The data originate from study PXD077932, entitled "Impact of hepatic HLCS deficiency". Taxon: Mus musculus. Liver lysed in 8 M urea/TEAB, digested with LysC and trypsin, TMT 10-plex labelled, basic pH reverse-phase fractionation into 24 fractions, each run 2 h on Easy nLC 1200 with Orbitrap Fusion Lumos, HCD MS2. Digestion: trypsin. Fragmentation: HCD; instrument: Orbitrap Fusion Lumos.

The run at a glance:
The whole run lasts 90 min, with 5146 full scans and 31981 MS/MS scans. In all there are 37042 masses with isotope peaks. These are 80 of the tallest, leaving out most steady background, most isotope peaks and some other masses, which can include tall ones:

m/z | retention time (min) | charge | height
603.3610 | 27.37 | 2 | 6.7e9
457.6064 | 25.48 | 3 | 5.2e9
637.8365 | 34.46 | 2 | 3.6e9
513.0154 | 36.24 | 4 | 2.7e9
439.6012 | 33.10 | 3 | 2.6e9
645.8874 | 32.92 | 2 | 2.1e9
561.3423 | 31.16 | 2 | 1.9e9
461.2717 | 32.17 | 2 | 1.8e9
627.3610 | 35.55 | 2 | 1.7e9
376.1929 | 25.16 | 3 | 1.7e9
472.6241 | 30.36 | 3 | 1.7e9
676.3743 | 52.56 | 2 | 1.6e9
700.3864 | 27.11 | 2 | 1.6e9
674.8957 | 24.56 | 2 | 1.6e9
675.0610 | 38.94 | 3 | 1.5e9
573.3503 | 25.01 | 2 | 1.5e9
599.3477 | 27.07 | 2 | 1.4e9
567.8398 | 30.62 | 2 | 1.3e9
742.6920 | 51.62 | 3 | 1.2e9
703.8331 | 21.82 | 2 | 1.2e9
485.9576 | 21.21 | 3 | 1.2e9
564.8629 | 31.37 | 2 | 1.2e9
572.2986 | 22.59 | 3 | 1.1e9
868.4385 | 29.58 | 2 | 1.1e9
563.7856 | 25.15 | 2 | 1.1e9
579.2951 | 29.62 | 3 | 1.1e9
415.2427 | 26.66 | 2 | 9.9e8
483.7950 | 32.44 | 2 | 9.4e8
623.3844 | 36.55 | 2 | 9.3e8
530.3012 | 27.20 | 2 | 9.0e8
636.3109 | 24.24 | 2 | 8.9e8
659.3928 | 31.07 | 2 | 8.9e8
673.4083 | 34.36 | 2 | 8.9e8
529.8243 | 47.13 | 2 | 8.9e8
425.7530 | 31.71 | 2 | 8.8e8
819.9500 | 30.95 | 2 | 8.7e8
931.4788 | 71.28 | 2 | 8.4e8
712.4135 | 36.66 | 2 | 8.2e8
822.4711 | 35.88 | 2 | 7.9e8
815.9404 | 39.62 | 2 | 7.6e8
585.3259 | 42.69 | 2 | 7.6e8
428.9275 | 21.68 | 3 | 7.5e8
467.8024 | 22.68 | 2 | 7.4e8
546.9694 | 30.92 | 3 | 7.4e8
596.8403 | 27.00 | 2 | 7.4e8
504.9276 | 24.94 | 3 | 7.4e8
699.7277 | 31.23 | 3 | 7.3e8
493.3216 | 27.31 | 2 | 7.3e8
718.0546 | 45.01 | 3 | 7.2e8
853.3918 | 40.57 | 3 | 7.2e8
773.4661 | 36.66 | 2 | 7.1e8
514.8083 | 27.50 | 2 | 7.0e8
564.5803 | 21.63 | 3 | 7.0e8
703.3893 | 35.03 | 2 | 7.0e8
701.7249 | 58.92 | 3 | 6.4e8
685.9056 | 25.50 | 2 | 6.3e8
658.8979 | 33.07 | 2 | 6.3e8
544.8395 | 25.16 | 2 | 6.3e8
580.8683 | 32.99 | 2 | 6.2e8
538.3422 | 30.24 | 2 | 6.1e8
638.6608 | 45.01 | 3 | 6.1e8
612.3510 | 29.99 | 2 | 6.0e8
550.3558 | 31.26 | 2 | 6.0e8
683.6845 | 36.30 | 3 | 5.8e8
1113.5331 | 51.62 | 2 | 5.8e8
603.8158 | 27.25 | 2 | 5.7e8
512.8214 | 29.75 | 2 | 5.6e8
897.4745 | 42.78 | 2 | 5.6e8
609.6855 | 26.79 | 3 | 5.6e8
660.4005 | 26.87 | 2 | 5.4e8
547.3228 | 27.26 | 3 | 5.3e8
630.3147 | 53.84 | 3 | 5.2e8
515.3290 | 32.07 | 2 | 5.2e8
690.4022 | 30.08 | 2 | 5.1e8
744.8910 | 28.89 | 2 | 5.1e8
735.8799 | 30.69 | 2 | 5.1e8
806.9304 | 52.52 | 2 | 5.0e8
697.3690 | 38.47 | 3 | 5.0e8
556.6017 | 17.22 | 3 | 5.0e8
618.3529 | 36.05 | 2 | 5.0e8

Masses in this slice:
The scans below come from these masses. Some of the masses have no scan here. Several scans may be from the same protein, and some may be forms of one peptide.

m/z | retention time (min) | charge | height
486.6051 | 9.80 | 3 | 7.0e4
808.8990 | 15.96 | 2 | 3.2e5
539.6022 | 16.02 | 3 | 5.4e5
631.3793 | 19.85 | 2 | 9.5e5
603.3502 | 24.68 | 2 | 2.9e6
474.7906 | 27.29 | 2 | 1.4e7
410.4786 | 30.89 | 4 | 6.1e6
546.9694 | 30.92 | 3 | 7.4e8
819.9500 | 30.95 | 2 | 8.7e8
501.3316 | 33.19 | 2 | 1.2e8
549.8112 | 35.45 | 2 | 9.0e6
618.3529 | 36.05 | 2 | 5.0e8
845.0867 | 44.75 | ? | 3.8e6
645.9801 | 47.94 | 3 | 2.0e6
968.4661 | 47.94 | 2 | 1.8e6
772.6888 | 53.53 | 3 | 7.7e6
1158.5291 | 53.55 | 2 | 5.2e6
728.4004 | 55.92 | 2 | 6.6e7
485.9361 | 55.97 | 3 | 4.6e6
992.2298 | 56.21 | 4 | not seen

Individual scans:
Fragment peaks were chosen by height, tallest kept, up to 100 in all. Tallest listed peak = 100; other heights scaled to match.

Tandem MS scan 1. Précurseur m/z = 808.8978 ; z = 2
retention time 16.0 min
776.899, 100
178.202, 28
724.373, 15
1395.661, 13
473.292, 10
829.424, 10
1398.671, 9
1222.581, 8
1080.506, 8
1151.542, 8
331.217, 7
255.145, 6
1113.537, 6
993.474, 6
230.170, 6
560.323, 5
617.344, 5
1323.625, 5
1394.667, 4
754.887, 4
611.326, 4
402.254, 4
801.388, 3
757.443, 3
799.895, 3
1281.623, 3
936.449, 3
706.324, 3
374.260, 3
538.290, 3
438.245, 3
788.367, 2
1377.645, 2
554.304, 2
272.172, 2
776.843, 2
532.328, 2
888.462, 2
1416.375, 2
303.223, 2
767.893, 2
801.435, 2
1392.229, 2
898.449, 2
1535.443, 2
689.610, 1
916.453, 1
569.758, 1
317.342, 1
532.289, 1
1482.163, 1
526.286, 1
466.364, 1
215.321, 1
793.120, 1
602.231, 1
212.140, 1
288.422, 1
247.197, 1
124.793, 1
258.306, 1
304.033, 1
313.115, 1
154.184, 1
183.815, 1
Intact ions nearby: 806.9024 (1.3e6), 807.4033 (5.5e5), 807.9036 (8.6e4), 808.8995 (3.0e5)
Rank 1: (tmt)-TAASGPDSM(ox)GGPAPR 99%
Source protein: Protein YIF1A (Yif1a, Q91XB7)
Assigned peaks: {"whole tag": 230.170, "y2-NH3": 255.145, "y2": 272.172, "a1": 303.223, "b1": 331.217, "a2": 374.260, "b2": 402.254, "b3": 473.292, "a4": 532.328, "y6": 554.304, "b4": 560.323, "b5": 617.344, "y8-CH4SO": 724.373, "precursor-CH4SO++": 776.899, "y8": 788.367, "precursor-H2O++": 799.895, "b7": 829.424, "a8": 888.462, "b8-H2O": 898.449, "b8": 916.453, "y10-CH4SO": 936.449, "y11-CH4SO": 993.474, "y12-CH4SO": 1080.506, "b11-CH4SO": 1113.537, "y13-CH4SO": 1151.542, "y14-CH4SO": 1222.581, "b13-CH4SO": 1281.623}

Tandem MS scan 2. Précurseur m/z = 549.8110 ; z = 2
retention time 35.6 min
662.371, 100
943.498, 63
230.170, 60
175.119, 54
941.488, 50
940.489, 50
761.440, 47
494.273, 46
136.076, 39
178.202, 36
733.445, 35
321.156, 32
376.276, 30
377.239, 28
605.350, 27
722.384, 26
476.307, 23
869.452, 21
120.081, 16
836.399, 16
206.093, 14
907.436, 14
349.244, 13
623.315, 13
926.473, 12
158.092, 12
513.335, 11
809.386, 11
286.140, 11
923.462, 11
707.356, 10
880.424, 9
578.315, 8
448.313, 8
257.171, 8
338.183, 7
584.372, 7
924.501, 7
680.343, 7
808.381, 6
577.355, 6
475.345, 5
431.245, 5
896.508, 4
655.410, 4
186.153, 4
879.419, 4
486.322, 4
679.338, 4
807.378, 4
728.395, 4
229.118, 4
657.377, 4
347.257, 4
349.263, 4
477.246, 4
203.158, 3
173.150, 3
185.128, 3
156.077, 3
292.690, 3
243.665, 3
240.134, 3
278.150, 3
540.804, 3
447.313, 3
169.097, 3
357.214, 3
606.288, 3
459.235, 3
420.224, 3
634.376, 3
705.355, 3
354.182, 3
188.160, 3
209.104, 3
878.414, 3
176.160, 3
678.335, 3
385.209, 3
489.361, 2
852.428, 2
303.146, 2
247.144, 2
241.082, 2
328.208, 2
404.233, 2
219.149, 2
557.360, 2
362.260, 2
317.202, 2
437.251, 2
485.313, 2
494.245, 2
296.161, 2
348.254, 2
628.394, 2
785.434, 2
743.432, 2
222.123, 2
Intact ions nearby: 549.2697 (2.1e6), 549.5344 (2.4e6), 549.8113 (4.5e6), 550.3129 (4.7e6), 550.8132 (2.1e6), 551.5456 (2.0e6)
Rank 1: (tmt)-FVEGVYR 99%
Source protein: Transthyretin (Ttr, P07309)
Assigned peaks: {"imm F": 120.081, "imm Y": 136.076, "y1-NH3": 158.092, "y1": 175.119, "internal-VE": 229.118, "whole tag": 230.170, "internal-VEG": 286.140, "y2-NH3": 321.156, "y2": 338.183, "a1": 349.244, "b1": 377.239, "internal-VEGV": 385.209, "y3-NH3": 420.224, "y3": 437.251, "a2": 448.313, "b2": 476.307, "y4-NH3": 477.246, "y4": 494.273, "precursor-H2O++": 540.804, "a3": 577.355, "b3": 605.350, "y5-NH3": 606.288, "y5": 623.315, "a4": 634.376, "b4": 662.371, "y6-NH3": 705.355, "y6": 722.384, "a5": 733.445, "b5-H2O": 743.432, "b5": 761.440, "a6": 896.508, "b6": 924.501}

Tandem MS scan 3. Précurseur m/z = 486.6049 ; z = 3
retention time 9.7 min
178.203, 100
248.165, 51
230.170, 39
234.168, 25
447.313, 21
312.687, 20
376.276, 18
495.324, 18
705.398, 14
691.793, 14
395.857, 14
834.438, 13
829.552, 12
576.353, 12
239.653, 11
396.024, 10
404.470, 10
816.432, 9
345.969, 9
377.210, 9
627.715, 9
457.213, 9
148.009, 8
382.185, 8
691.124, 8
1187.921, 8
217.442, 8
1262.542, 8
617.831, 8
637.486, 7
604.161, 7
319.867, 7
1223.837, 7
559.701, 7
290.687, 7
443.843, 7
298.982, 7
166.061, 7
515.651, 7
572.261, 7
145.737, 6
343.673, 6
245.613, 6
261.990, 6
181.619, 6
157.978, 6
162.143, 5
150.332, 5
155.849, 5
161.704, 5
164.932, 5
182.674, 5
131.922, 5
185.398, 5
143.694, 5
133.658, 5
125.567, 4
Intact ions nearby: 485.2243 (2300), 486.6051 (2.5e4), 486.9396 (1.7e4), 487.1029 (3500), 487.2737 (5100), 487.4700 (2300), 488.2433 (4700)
Rank 1: (tmt)-KHEEEEAK(tmt) 65%; alternatively K(tmt)HEEEEAK(tmt) 25%
Source protein: Proteasome subunit alpha type-4 (Psma4, Q9R1P0)
Assigned peaks for the first candidate: {"whole tag": 230.170, "b2-NH3++": 239.653, "b2++": 248.165, "b3++": 312.687, "y1": 376.276, "b4++": 377.210, "y2": 447.313, "b2": 495.324, "y3": 576.353, "y4": 705.398, "y5-H2O": 816.432, "y5": 834.438}

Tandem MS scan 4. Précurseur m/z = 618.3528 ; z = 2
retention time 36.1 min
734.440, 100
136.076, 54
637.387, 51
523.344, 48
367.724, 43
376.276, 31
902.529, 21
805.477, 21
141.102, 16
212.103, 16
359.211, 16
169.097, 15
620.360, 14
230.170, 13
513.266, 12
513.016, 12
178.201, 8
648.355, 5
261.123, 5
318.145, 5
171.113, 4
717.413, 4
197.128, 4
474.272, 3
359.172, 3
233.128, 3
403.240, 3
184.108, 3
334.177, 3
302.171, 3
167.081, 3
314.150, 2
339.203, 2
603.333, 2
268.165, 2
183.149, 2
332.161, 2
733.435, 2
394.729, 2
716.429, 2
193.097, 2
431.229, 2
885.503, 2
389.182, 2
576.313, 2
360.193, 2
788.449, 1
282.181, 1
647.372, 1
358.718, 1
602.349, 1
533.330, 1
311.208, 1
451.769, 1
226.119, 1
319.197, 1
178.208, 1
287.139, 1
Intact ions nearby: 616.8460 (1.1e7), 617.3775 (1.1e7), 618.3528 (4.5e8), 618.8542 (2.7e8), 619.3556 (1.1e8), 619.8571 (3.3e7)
Rank 1: IGYPAPNFK(tmt) 99%
Source protein: Peroxiredoxin-1 (Prdx1, P35700)
Assigned peaks: {"imm Y": 136.076, "internal-PA-CO": 141.102, "internal-PA": 169.097, "b2": 171.113, "internal-PN-CO": 184.108, "internal-PN": 212.103, "whole tag": 230.170, "internal-YP-CO": 233.128, "internal-YP": 261.123, "internal-GYP": 318.145, "internal-YPA": 332.161, "b3": 334.177, "internal-PNF": 359.172, "y4-NH3++": 359.211, "y4++": 367.724, "y1": 376.276, "internal-GYPA": 389.182, "y5-NH3++": 394.729, "y5++": 403.240, "b4": 431.229, "y6++": 451.769, "y2": 523.344, "y3-NH3": 620.360, "y3": 637.387, "y4-H2O": 716.429, "y4-NH3": 717.413, "y4": 734.440, "y5-NH3": 788.449, "y5": 805.477, "y6-NH3": 885.503, "y6": 902.529}

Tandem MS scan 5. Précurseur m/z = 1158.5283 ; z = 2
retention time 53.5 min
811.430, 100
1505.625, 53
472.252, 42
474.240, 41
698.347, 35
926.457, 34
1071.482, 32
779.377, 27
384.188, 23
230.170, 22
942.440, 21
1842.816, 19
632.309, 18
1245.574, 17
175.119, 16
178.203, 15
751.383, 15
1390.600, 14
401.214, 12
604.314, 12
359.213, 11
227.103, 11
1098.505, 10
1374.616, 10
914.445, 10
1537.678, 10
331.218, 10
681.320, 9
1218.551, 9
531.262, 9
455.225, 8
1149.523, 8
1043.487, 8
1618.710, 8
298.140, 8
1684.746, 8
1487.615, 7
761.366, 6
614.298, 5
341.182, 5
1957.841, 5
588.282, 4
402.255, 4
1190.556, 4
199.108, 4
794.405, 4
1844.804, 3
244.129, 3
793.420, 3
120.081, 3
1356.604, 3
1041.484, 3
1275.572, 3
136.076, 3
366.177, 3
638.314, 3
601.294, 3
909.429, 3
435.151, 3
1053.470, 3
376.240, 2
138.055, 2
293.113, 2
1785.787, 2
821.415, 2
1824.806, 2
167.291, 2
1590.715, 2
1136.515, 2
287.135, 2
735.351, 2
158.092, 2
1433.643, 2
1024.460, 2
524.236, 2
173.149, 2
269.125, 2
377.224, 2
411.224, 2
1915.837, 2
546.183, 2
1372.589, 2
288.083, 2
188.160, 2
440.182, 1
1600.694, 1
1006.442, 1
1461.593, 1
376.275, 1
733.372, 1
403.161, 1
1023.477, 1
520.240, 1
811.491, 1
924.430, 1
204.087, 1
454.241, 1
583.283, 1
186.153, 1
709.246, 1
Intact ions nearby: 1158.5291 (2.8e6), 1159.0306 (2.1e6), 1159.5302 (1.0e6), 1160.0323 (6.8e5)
Rank 1: (tmt)-EDGTFYEFGDDIPEAPER 99%
Source protein: Asparagine--tRNA ligase, cytoplasmic (Nars1, Q8BP47)
Assigned peaks: {"imm F": 120.081, "imm Y": 136.076, "y1-NH3": 158.092, "y1": 175.119, "internal-PE-CO": 199.108, "internal-PE": 227.103, "whole tag": 230.170, "y2-NH3": 287.135, "internal-GDD": 288.083, "internal-YE": 293.113, "internal-PEA": 298.140, "a1": 331.218, "b1": 359.213, "y3-NH3": 384.188, "y3": 401.214, "internal-IPEA": 411.224, "internal-FGDD": 435.151, "internal-FYE": 440.182, "y4-H2O": 454.241, "y4-NH3": 455.225, "y4": 472.252, "b2": 474.240, "internal-PEAPE": 524.236, "b3": 531.262, "y5-H2O": 583.283, "y5": 601.294, "a4": 604.314, "b4-H2O": 614.298, "b4": 632.309, "y6-NH3": 681.320, "y6": 698.347, "a5": 751.383, "b5-H2O": 761.366, "b5": 779.377, "y7-H2O": 793.420, "y7-NH3": 794.405, "y7": 811.430, "y8-NH3": 909.429, "a6": 914.445, "b6-H2O": 924.430, "y8": 926.457, "b6": 942.440, "y9-H2O": 1023.477, "y9-NH3": 1024.460, "y9": 1041.484, "a7": 1043.487, "b7-H2O": 1053.470, "b7": 1071.482, "y10": 1098.505, "precursor-H2O++": 1149.523, "a8": 1190.556, "b8": 1218.551, "y11": 1245.574, "b9": 1275.572, "y12-H2O": 1356.604, "b10-H2O": 1372.589, "y12": 1374.616, "b10": 1390.600, "b11-H2O": 1487.615, "b11": 1505.625, "y13": 1537.678, "a12": 1590.715, "b12-H2O": 1600.694, "b12": 1618.710, "y14": 1684.746, "y15": 1785.787, "y16-H2O": 1824.806, "y16": 1842.816, "b14": 1844.804, "b15": 1915.837, "y17": 1957.841}

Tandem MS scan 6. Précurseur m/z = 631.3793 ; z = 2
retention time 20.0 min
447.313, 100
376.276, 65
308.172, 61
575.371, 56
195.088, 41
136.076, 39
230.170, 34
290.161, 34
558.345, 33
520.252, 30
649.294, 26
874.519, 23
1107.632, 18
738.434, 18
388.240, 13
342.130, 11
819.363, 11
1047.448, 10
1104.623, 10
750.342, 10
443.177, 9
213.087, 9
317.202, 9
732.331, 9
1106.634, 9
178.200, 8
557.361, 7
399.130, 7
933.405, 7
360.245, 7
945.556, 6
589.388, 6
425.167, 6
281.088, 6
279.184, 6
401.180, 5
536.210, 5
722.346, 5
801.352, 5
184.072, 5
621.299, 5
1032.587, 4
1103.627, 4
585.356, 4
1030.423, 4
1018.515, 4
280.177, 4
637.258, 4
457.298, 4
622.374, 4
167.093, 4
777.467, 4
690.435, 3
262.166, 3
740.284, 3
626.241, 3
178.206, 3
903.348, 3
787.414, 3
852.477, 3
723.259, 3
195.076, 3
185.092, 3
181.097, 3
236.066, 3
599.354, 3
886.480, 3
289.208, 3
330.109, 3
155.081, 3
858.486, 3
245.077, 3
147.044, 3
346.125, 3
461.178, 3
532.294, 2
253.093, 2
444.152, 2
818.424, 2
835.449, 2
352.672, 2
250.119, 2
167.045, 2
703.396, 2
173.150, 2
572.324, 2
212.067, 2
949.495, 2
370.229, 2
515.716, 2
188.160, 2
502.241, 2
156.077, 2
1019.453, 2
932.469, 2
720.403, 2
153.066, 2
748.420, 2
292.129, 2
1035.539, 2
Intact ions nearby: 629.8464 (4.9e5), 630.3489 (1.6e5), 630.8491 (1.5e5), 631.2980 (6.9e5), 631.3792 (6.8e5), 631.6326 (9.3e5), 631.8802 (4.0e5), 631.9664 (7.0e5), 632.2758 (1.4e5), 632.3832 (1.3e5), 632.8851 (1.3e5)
Rank 1: (tmt)-SAPSTGGVK(tmt) 99%
Source protein: Histone H3.3 (H3-3a, P84244) (or a close relative)
Assigned peaks: {"whole tag": 230.170, "a1": 289.208, "b1": 317.202, "a2": 360.245, "b2-H2O": 370.229, "y1": 376.276, "b2": 388.240, "a3": 457.298, "b4": 572.324, "y4": 589.388, "precursor-H2O++": 622.374, "y5": 690.435, "y6": 777.467, "b7": 787.414, "a8": 858.486, "y7": 874.519, "b8": 886.480, "y8": 945.556}

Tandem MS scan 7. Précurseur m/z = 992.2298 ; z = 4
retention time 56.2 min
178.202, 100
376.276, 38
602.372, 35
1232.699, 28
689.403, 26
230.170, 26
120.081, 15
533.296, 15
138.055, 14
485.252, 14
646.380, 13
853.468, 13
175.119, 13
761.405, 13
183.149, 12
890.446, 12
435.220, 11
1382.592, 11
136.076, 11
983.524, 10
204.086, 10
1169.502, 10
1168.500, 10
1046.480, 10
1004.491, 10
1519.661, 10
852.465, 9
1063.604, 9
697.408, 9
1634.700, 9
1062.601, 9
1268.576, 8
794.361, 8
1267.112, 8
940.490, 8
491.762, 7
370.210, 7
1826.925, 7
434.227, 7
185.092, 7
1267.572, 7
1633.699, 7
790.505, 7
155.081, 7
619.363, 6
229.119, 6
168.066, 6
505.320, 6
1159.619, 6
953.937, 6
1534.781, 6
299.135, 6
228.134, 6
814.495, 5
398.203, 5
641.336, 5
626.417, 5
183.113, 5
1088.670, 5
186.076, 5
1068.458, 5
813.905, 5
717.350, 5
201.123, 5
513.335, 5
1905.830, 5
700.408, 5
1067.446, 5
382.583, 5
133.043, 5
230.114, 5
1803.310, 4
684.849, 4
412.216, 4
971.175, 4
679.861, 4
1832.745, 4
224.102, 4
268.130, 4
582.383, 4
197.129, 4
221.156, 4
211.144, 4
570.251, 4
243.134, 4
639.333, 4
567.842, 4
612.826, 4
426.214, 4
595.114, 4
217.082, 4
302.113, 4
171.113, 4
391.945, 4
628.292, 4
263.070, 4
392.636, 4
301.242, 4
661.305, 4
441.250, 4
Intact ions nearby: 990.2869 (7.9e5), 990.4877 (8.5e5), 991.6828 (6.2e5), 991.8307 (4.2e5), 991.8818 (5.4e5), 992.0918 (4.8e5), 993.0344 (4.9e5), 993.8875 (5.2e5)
Rank 1: (tmt)-GM(ox)VLDENSNNLTGAVISVTGIN(deam)HDVTSGEHGDYFR picked at isotope +1 60%; alternatively (tmt)-GM(ox)VLDENSNNLTGAVISVTGINHDVTSGEHGDYFR picked at isotope +2 20%; alternatively (tmt)-GM(ox)VLDENSN(deam)NLTGAVISVTGINHDVTSGEHGDYFR picked at isotope +1 5%
Source protein: Carboxypeptidase N catalytic chain (Cpn1, Q9JJN5)
Assigned peaks for the first candidate: {"imm F": 120.081, "imm Y": 136.076, "y1": 175.119, "internal-GAV": 228.134, "internal-TGA": 230.114, "whole tag": 230.170, "b2": 434.227, "y3": 485.252, "b3": 533.296, "b4-CH4SO": 582.383, "b4": 646.380, "b5-CH4SO": 697.408, "b5": 761.405, "y6": 794.361, "b6": 890.446, "b7-CH4SO": 940.490, "b7": 1004.491, "y19++": 1046.480, "y9": 1067.446, "y9 isotope": 1068.458, "y10": 1168.500, "y10 isotope": 1169.502, "y24++": 1267.112, "y11": 1267.572, "y11 isotope": 1268.576, "y12": 1382.592, "y13": 1519.661, "y14": 1634.700, "y17": 1905.830}

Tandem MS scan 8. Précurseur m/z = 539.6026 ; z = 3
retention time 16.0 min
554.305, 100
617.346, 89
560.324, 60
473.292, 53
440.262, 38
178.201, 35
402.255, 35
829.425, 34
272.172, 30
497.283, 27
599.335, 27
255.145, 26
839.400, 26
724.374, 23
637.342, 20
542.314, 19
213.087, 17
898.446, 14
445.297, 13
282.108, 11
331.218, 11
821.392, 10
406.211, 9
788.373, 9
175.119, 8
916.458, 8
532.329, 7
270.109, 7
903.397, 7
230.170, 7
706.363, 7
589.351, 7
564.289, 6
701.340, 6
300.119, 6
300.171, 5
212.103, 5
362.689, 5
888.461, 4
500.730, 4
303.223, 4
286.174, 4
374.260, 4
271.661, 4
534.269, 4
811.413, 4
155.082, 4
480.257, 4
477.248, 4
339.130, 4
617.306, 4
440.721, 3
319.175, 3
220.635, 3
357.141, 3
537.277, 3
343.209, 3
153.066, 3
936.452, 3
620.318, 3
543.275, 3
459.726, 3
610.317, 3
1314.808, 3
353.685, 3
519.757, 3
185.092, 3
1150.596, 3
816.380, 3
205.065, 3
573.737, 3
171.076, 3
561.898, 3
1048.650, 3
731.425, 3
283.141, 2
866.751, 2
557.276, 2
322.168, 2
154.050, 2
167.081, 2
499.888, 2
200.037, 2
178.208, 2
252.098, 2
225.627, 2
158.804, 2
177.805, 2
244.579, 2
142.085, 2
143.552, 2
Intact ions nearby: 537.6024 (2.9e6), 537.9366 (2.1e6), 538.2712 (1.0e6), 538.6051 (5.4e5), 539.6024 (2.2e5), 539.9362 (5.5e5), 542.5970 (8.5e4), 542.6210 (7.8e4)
The same neutral mass as scan 1, in a different charge state and at about the same time. Recurring here: that scan's b3, b4, b5, b7, b8, y2, y6 and y8.
Rank 1: (tmt)-TAASGPDSM(ox)GGPAPR 99%
Source protein: Protein YIF1A (Yif1a, Q91XB7)
Assigned peaks: {"internal-GP": 155.082, "y1": 175.119, "internal-PD-CO": 185.092, "internal-M(ox)G": 205.065, "internal-GGP": 212.103, "internal-PD": 213.087, "y4++": 220.635, "whole tag": 230.170, "y2-NH3": 255.145, "internal-GPD": 270.109, "y2": 272.172, "internal-PDS-H2O": 282.108, "internal-GGPA": 283.141, "internal-PDS": 300.119, "a1": 303.223, "b1": 331.218, "y3": 343.209, "internal-SGPD": 357.141, "a2": 374.260, "b2": 402.255, "y4": 440.262, "a3": 445.297, "b3": 473.292, "y5-NH3": 480.257, "y5": 497.283, "y10++": 500.730, "a4": 532.329, "y6-NH3": 537.277, "b4-H2O": 542.314, "y6": 554.305, "b4": 560.324, "a5": 589.351, "b5-H2O": 599.335, "b5": 617.346, "y7-CH4SO": 637.342, "y7": 701.340, "y8-CH4SO": 724.374, "y8": 788.373, "b7-H2O": 811.413, "b7": 829.425, "y9-CH4SO": 839.400, "a8": 888.461, "b8-H2O": 898.446, "y9": 903.397, "b8": 916.458, "y10-CH4SO": 936.452}

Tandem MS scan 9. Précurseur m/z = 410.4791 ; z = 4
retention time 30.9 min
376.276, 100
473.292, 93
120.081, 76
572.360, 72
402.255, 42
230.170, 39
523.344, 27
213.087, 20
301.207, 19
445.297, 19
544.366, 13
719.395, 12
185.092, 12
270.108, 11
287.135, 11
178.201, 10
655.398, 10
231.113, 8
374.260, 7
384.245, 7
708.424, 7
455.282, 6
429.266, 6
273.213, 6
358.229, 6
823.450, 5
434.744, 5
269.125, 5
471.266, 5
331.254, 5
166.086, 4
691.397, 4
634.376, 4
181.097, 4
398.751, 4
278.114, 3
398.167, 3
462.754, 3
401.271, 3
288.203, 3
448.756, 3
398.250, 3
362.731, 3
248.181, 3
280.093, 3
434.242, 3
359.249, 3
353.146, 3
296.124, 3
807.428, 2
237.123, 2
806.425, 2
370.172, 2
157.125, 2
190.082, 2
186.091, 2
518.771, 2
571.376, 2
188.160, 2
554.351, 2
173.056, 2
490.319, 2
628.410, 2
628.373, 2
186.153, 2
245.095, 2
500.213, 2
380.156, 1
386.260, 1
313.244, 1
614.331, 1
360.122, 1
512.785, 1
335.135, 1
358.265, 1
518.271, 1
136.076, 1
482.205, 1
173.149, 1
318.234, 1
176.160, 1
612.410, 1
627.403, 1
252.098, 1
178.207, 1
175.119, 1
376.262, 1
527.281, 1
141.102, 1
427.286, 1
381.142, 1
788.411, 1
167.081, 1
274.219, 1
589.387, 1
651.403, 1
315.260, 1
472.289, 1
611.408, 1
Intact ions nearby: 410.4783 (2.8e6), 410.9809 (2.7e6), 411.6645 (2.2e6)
Rank 1: (tmt)-ATAVM(ox)PDGQFK(tmt) 99%
Source protein: Peroxiredoxin-1 (Prdx1, P35700)
Assigned peaks: {"imm F": 120.081, "internal-DG": 173.056, "internal-PD-CO": 185.092, "internal-PD": 213.087, "whole tag": 230.170, "internal-M(ox)P": 245.095, "internal-PDG": 270.108, "a1": 273.213, "b1": 301.207, "y1-H2O": 358.265, "y1-NH3": 359.249, "internal-M(ox)PD": 360.122, "a2": 374.260, "y1": 376.276, "b2-H2O": 384.245, "internal-PDGQ": 398.167, "b2": 402.255, "a3": 445.297, "b3-H2O": 455.282, "b3": 473.292, "y2": 523.344, "a4": 544.366, "b4-H2O": 554.351, "b4": 572.360, "y3-NH3": 634.376, "y3": 651.403, "b5-CH4SO": 655.398, "y4-NH3": 691.397, "y4": 708.424, "b5": 719.395, "y5-NH3": 806.425, "y5": 823.450}

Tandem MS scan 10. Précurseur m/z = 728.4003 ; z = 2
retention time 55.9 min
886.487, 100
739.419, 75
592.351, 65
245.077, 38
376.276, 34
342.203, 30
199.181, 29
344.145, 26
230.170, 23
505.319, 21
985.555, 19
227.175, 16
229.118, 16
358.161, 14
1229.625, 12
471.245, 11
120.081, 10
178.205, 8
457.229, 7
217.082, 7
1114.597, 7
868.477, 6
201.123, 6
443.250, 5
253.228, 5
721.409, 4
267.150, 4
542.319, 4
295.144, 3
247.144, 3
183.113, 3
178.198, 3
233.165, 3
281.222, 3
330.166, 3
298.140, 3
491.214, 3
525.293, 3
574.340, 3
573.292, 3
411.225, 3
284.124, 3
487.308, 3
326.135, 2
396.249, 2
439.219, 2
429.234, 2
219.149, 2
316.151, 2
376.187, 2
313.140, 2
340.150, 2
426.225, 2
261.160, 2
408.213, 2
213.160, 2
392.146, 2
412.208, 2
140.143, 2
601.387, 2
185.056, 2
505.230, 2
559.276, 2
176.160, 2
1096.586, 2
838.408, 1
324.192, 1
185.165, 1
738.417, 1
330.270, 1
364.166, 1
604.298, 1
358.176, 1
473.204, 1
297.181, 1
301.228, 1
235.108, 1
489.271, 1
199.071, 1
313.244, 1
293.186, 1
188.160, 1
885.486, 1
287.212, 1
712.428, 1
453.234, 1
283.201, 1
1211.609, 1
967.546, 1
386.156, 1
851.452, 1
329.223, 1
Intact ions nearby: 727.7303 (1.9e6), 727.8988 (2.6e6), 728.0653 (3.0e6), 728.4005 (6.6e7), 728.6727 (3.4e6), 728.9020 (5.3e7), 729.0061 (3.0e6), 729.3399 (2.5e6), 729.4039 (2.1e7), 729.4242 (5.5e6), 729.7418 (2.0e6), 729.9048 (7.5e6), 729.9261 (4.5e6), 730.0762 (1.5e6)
Rank 1: LLDEVFFSEK(tmt) 99%
Source protein: Proteasome subunit alpha type-4 (Psma4, Q9R1P0)
Assigned peaks: {"imm F": 120.081, "internal-SE-H2O": 199.071, "a2": 199.181, "internal-LD-CO": 201.123, "internal-SE": 217.082, "internal-VF-CO": 219.149, "b2": 227.175, "internal-LD": 229.118, "whole tag": 230.170, "internal-FS": 235.108, "internal-DE": 245.077, "internal-VF": 247.144, "internal-FF-CO": 267.150, "internal-FF": 295.144, "b3-H2O": 324.192, "internal-DEV-H2O": 326.135, "internal-LDE-H2O": 340.150, "b3": 342.203, "internal-DEV": 344.145, "internal-LDE": 358.161, "internal-EVF-H2O": 358.176, "internal-EVF": 376.187, "y1": 376.276, "a4": 443.250, "b4-H2O": 453.234, "internal-LDEV": 457.229, "b4": 471.245, "y2-H2O": 487.308, "internal-DEVF": 491.214, "y2": 505.319, "y3-H2O": 574.340, "y3": 592.351, "y4-H2O": 721.409, "y4": 739.419, "y5-H2O": 868.477, "y5": 886.487, "y6-H2O": 967.546, "y6": 985.555, "y7-H2O": 1096.586, "y7": 1114.597, "y8-H2O": 1211.609, "y8": 1229.625}

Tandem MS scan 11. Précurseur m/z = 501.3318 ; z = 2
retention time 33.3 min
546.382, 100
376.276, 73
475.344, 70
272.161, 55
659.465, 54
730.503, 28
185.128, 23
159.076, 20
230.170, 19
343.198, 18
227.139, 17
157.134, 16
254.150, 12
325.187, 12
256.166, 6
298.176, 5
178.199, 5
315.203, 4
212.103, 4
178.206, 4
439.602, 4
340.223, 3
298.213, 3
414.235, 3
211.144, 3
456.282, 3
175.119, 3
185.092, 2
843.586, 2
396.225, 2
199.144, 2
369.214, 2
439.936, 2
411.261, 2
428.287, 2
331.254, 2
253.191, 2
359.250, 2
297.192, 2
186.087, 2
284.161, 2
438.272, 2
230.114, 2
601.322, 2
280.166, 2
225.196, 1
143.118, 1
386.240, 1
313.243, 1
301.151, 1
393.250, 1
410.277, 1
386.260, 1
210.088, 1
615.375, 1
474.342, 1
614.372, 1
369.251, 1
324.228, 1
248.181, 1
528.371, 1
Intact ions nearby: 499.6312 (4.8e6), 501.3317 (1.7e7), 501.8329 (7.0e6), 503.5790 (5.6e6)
Rank 1: SALALAVK(tmt) 99%
Source protein: Proteasome subunit alpha type-4 (Psma4, Q9R1P0)
Assigned peaks: {"internal-AL-CO": 157.134, "b2": 159.076, "internal-AL": 185.128, "whole tag": 230.170, "b3-H2O": 254.150, "internal-ALA": 256.166, "b3": 272.161, "internal-LAL": 298.213, "a4": 315.203, "b4-H2O": 325.187, "b4": 343.198, "y1-NH3": 359.250, "internal-ALAL": 369.251, "y1": 376.276, "a5": 428.287, "b5-H2O": 438.272, "b5": 456.282, "y2": 475.344, "y3-H2O": 528.371, "y3": 546.382, "y4": 659.465, "y5": 730.503, "y6": 843.586}

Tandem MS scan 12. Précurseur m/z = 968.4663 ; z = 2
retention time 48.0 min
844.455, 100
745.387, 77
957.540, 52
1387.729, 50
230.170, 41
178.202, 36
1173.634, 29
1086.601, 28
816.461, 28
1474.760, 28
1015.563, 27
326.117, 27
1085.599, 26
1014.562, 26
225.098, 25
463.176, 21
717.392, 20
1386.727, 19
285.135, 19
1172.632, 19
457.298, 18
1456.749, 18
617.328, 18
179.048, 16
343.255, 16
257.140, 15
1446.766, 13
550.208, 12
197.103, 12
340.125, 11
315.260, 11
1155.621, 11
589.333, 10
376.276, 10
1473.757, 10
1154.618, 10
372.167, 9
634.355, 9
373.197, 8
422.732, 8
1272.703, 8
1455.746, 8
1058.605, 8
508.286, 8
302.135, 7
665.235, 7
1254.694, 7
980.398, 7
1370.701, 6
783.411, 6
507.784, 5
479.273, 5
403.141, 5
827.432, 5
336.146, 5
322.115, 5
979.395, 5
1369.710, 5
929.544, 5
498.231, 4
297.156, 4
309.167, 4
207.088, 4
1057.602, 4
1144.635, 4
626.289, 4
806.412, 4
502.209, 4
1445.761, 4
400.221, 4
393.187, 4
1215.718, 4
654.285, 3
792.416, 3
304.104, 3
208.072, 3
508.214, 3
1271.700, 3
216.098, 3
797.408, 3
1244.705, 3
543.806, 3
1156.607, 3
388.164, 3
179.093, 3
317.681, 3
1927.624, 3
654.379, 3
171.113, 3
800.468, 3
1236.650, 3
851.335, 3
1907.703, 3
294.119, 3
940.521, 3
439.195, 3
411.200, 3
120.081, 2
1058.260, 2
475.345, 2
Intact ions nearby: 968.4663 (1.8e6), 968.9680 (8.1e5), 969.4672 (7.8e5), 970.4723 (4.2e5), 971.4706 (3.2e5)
Rank 1: (tmt)-LNC(cam)QVIGASVDSHFC(cam) 99%
Source protein: Peroxiredoxin-1 (Prdx1, P35700)
Assigned peaks: {"imm F": 120.081, "internal-IG": 171.113, "y1": 179.048, "internal-SH-CO": 197.103, "internal-SH-H2O": 207.088, "internal-GAS": 216.098, "internal-SH": 225.098, "whole tag": 230.170, "internal-HF-CO": 257.140, "internal-HF": 285.135, "internal-SVD": 302.135, "a1": 315.260, "internal-DSH-H2O": 322.115, "y2": 326.117, "internal-DSH": 340.125, "b1": 343.255, "internal-SHF": 372.167, "internal-C(cam)QV": 388.164, "internal-NC(cam)Q": 403.141, "internal-VDSH": 439.195, "b2": 457.298, "y3": 463.176, "internal-NC(cam)QV": 502.209, "y4": 550.208, "a3": 589.333, "b3": 617.328, "y5": 665.235, "a4": 717.392, "b4": 745.387, "a5": 816.461, "b5-NH3": 827.432, "b5": 844.455, "y7": 851.335, "a6": 929.544, "b6-NH3": 940.521, "b6": 957.540, "y9": 979.395, "b7": 1014.562, "b7 isotope": 1015.563, "a8": 1057.602, "b8": 1085.599, "b8 isotope": 1086.601, "a9": 1144.635, "b9-H2O": 1154.618, "b9-H2O isotope": 1155.621, "b9": 1172.632, "b10": 1271.700, "b11-NH3": 1369.710, "b11": 1386.727, "a12": 1445.761, "b12-H2O": 1455.746, "b12": 1473.757}

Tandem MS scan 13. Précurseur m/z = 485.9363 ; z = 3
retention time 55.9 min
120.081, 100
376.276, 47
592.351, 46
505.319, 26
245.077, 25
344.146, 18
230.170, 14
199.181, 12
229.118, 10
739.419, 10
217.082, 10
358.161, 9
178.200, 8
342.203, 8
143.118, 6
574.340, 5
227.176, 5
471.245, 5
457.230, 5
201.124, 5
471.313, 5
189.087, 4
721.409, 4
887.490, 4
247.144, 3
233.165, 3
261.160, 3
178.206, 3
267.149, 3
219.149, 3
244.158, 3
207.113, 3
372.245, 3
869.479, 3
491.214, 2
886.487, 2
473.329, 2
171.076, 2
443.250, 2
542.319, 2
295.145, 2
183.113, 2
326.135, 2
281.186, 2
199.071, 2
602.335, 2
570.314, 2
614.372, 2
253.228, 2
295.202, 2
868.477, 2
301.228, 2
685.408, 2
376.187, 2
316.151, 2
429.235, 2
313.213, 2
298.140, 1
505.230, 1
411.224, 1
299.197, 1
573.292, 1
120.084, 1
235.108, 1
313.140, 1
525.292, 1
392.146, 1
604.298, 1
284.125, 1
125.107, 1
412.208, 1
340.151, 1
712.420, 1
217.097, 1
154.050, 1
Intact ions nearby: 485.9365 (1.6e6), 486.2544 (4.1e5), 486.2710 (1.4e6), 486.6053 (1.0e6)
Same neutral mass as scan 10, at another charge and at about the same time. Recurring here: scan 10's b2, b3, b4, y1, y2, y3, y4 and y5.
Rank 1: LLDEVFFSEK(tmt) 99%
Source protein: Proteasome subunit alpha type-4 (Psma4, Q9R1P0)
Assigned peaks: {"imm F": 120.081, "internal-SE-CO": 189.087, "internal-SE-H2O": 199.071, "a2": 199.181, "internal-LD-CO": 201.124, "internal-FS-CO": 207.113, "internal-SE": 217.082, "internal-FS-H2O": 217.097, "internal-VF-CO": 219.149, "b2": 227.176, "internal-LD": 229.118, "whole tag": 230.170, "internal-FS": 235.108, "y2-H2O++": 244.158, "internal-DE": 245.077, "internal-VF": 247.144, "internal-FF-CO": 267.149, "internal-FF": 295.145, "internal-DEV-H2O": 326.135, "internal-LDE-H2O": 340.151, "b3": 342.203, "internal-DEV": 344.146, "internal-LDE": 358.161, "internal-EVF": 376.187, "y1": 376.276, "a4": 443.250, "internal-LDEV": 457.230, "b4": 471.245, "internal-DEVF": 491.214, "y2": 505.319, "a5": 542.319, "b5": 570.314, "y3-H2O": 574.340, "y3": 592.351, "y4-H2O": 721.409, "y4": 739.419, "y5-H2O": 868.477, "y5": 886.487}

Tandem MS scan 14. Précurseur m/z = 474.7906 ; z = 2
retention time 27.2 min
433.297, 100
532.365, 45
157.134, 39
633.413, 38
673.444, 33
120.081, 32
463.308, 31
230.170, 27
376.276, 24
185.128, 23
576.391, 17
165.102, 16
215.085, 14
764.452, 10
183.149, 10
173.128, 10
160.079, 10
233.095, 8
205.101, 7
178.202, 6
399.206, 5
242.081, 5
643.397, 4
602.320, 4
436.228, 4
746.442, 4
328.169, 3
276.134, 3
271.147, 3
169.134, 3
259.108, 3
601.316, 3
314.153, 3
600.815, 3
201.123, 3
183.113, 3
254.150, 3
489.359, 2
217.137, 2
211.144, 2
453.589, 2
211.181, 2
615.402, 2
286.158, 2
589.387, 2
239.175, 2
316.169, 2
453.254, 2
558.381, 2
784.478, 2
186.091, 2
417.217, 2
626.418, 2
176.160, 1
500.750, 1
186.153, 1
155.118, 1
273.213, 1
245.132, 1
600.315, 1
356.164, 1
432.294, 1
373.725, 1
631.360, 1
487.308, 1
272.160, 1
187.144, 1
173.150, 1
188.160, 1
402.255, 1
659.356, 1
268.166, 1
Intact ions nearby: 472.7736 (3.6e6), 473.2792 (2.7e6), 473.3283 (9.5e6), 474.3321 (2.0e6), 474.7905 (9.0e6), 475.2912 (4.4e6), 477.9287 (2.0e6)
Rank 1: ALMTVGK(tmt) 98%
Source protein: Asparagine--tRNA ligase, cytoplasmic (Nars1, Q8BP47)
Assigned peaks: {"a2": 157.134, "internal-TV-CO": 173.128, "internal-TV-H2O": 183.113, "b2": 185.128, "internal-TV": 201.123, "internal-MT-CO": 205.101, "internal-MT-H2O": 215.085, "internal-LM-CO": 217.137, "whole tag": 230.170, "internal-MT": 233.095, "internal-LM": 245.132, "b3": 316.169, "y5-H2O++": 373.725, "y1": 376.276, "b4-H2O": 399.206, "b4": 417.217, "y2": 433.297, "y3": 532.365, "y4-H2O": 615.402, "y4": 633.413, "y5-H2O": 746.442, "y5": 764.452}

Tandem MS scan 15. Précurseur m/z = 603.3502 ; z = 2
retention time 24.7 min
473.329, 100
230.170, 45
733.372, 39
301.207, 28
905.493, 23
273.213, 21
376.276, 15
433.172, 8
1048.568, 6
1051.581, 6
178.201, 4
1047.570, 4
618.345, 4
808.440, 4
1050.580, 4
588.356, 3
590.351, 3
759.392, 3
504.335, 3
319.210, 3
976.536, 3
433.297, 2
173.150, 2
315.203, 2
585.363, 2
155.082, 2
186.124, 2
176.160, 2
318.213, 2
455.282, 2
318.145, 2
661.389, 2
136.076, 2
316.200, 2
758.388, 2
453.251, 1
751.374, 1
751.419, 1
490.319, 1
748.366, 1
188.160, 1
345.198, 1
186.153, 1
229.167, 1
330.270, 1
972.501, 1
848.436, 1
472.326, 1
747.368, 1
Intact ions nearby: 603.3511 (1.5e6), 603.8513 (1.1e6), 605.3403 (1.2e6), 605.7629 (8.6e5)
Rank 1: (tmt)-APGYDPK(tmt) 99%
Source protein: Carboxypeptidase N catalytic chain (Cpn1, Q9JJN5)
Assigned peaks: {"imm Y": 136.076, "internal-PG": 155.082, "whole tag": 230.170, "a1": 273.213, "b1": 301.207, "internal-PGY": 318.145, "y1": 376.276, "internal-PGYD": 433.172, "y6++": 453.251, "b3": 455.282, "y2": 473.329, "y3": 588.356, "a4": 590.351, "b4": 618.345, "b5": 733.372, "y4": 751.419, "y5": 808.440, "y6": 905.493}

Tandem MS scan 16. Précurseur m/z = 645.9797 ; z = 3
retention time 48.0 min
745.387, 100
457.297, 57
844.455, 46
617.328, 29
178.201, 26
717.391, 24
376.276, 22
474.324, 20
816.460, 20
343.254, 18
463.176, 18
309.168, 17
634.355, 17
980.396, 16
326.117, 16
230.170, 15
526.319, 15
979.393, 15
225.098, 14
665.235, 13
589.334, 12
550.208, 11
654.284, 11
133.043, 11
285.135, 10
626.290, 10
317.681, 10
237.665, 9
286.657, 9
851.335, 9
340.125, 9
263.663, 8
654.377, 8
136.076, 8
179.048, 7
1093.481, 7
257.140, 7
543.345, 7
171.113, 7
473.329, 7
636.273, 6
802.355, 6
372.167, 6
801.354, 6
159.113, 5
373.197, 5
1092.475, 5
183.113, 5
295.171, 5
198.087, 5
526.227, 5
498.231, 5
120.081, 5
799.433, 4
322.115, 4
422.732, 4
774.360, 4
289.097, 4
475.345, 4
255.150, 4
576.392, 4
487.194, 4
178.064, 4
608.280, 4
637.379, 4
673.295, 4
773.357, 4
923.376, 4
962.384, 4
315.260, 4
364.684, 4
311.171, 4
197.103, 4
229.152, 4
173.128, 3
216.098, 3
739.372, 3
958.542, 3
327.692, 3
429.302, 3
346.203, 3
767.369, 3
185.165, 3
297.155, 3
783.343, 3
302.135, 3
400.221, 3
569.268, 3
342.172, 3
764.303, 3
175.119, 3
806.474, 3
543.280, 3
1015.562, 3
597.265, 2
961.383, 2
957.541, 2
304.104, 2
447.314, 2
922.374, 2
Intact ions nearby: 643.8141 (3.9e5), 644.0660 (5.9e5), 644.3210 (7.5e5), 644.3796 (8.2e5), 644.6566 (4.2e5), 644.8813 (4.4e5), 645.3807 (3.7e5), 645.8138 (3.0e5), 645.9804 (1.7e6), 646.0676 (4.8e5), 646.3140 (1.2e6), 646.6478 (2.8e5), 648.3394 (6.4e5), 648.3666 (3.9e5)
The same neutral mass as scan 12, at another charge and at about the same time. Shared peaks include scan 12's b6, y1, y2, y3, y4, y5, y7 and y9.
Rank 1: (tmt)-LNC(cam)QVIGASVDSHFC(cam) 99%
Source protein: Peroxiredoxin-1 (Prdx1, P35700)
Assigned peaks: {"imm F": 120.081, "imm C(cam)": 133.043, "internal-IG": 171.113, "y1": 179.048, "internal-SH-CO": 197.103, "internal-GAS-H2O": 198.087, "internal-GAS": 216.098, "internal-SH": 225.098, "whole tag": 230.170, "internal-HF-CO": 257.140, "internal-HF": 285.135, "internal-C(cam)Q": 289.097, "internal-SVD": 302.135, "a1": 315.260, "internal-DSH-H2O": 322.115, "y2": 326.117, "internal-DSH": 340.125, "b1": 343.254, "internal-SHF": 372.167, "a2": 429.302, "b2": 457.297, "y3": 463.176, "internal-DSHF": 487.194, "y4": 550.208, "a3": 589.334, "b3": 617.328, "y5": 665.235, "a4": 717.391, "b4": 745.387, "y6": 764.303, "a5": 816.460, "b5": 844.455, "y7": 851.335, "y8": 922.374, "b6": 957.541, "y9-H2O": 961.383, "y9": 979.393, "y9 isotope": 980.396, "y10": 1092.475}

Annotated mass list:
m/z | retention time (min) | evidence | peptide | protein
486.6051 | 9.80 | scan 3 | (tmt)-KHEEEEAK(tmt) (site uncertain) | Psma4
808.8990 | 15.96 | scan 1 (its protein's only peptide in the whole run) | (tmt)-TAASGPDSM(ox)GGPAPR | Yif1a (rests on one peptide)
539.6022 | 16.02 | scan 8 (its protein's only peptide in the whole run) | (tmt)-TAASGPDSM(ox)GGPAPR | Yif1a (rests on one peptide)
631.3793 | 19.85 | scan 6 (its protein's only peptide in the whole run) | (tmt)-SAPSTGGVK(tmt) | H3-3a (or a close relative) (rests on one peptide)
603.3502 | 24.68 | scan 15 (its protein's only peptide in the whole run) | (tmt)-APGYDPK(tmt) | Cpn1 (rests on one peptide)
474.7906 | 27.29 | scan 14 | ALMTVGK(tmt) | Nars1
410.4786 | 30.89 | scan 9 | (tmt)-ATAVM(ox)PDGQFK(tmt) | Prdx1
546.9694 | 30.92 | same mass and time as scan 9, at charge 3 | (tmt)-ATAVM(ox)PDGQFK(tmt) | Prdx1
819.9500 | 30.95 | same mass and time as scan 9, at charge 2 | (tmt)-ATAVM(ox)PDGQFK(tmt) | Prdx1
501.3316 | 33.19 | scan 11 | SALALAVK(tmt) | Psma4
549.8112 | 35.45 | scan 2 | (tmt)-FVEGVYR | Ttr
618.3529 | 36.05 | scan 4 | IGYPAPNFK(tmt) | Prdx1
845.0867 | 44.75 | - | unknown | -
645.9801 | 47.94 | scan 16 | (tmt)-LNC(cam)QVIGASVDSHFC(cam) | Prdx1
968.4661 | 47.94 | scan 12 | (tmt)-LNC(cam)QVIGASVDSHFC(cam) | Prdx1
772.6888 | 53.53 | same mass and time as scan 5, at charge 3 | (tmt)-EDGTFYEFGDDIPEAPER | Nars1
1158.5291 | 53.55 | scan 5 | (tmt)-EDGTFYEFGDDIPEAPER | Nars1
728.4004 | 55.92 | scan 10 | LLDEVFFSEK(tmt) | Psma4
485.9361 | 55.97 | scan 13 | LLDEVFFSEK(tmt) | Psma4
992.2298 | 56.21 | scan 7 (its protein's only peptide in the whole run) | (tmt)-GM(ox)VLDENSNNLTGAVISVTGIN(deam)HDVTSGEHGDYFR picked at isotope +1 (uncertain) | Cpn1 (rests on one peptide)

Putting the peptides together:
- Scans 3, 10, 11 and 13: 3 peptides of Proteasome subunit alpha type-4 (Psma4, Q9R1P0). These scans cover residues 55-64, 188-195 and 239-246 of its 261 residues.
- Scans 4, 9, 12 and 16: 3 peptides of Peroxiredoxin-1 (Prdx1, P35700). These scans cover residues 8-27 and 69-83 of its 199 residues.
- Scans 5 and 14: 2 peptides of Asparagine--tRNA ligase, cytoplasmic (Nars1, Q8BP47). These scans cover residues 43-49 and 419-436 of its 559 residues.
- Scans 7 and 15: 2 peptides of Carboxypeptidase N catalytic chain (Cpn1, Q9JJN5). These scans cover residues 344-378 and 391-397 of its 457 residues.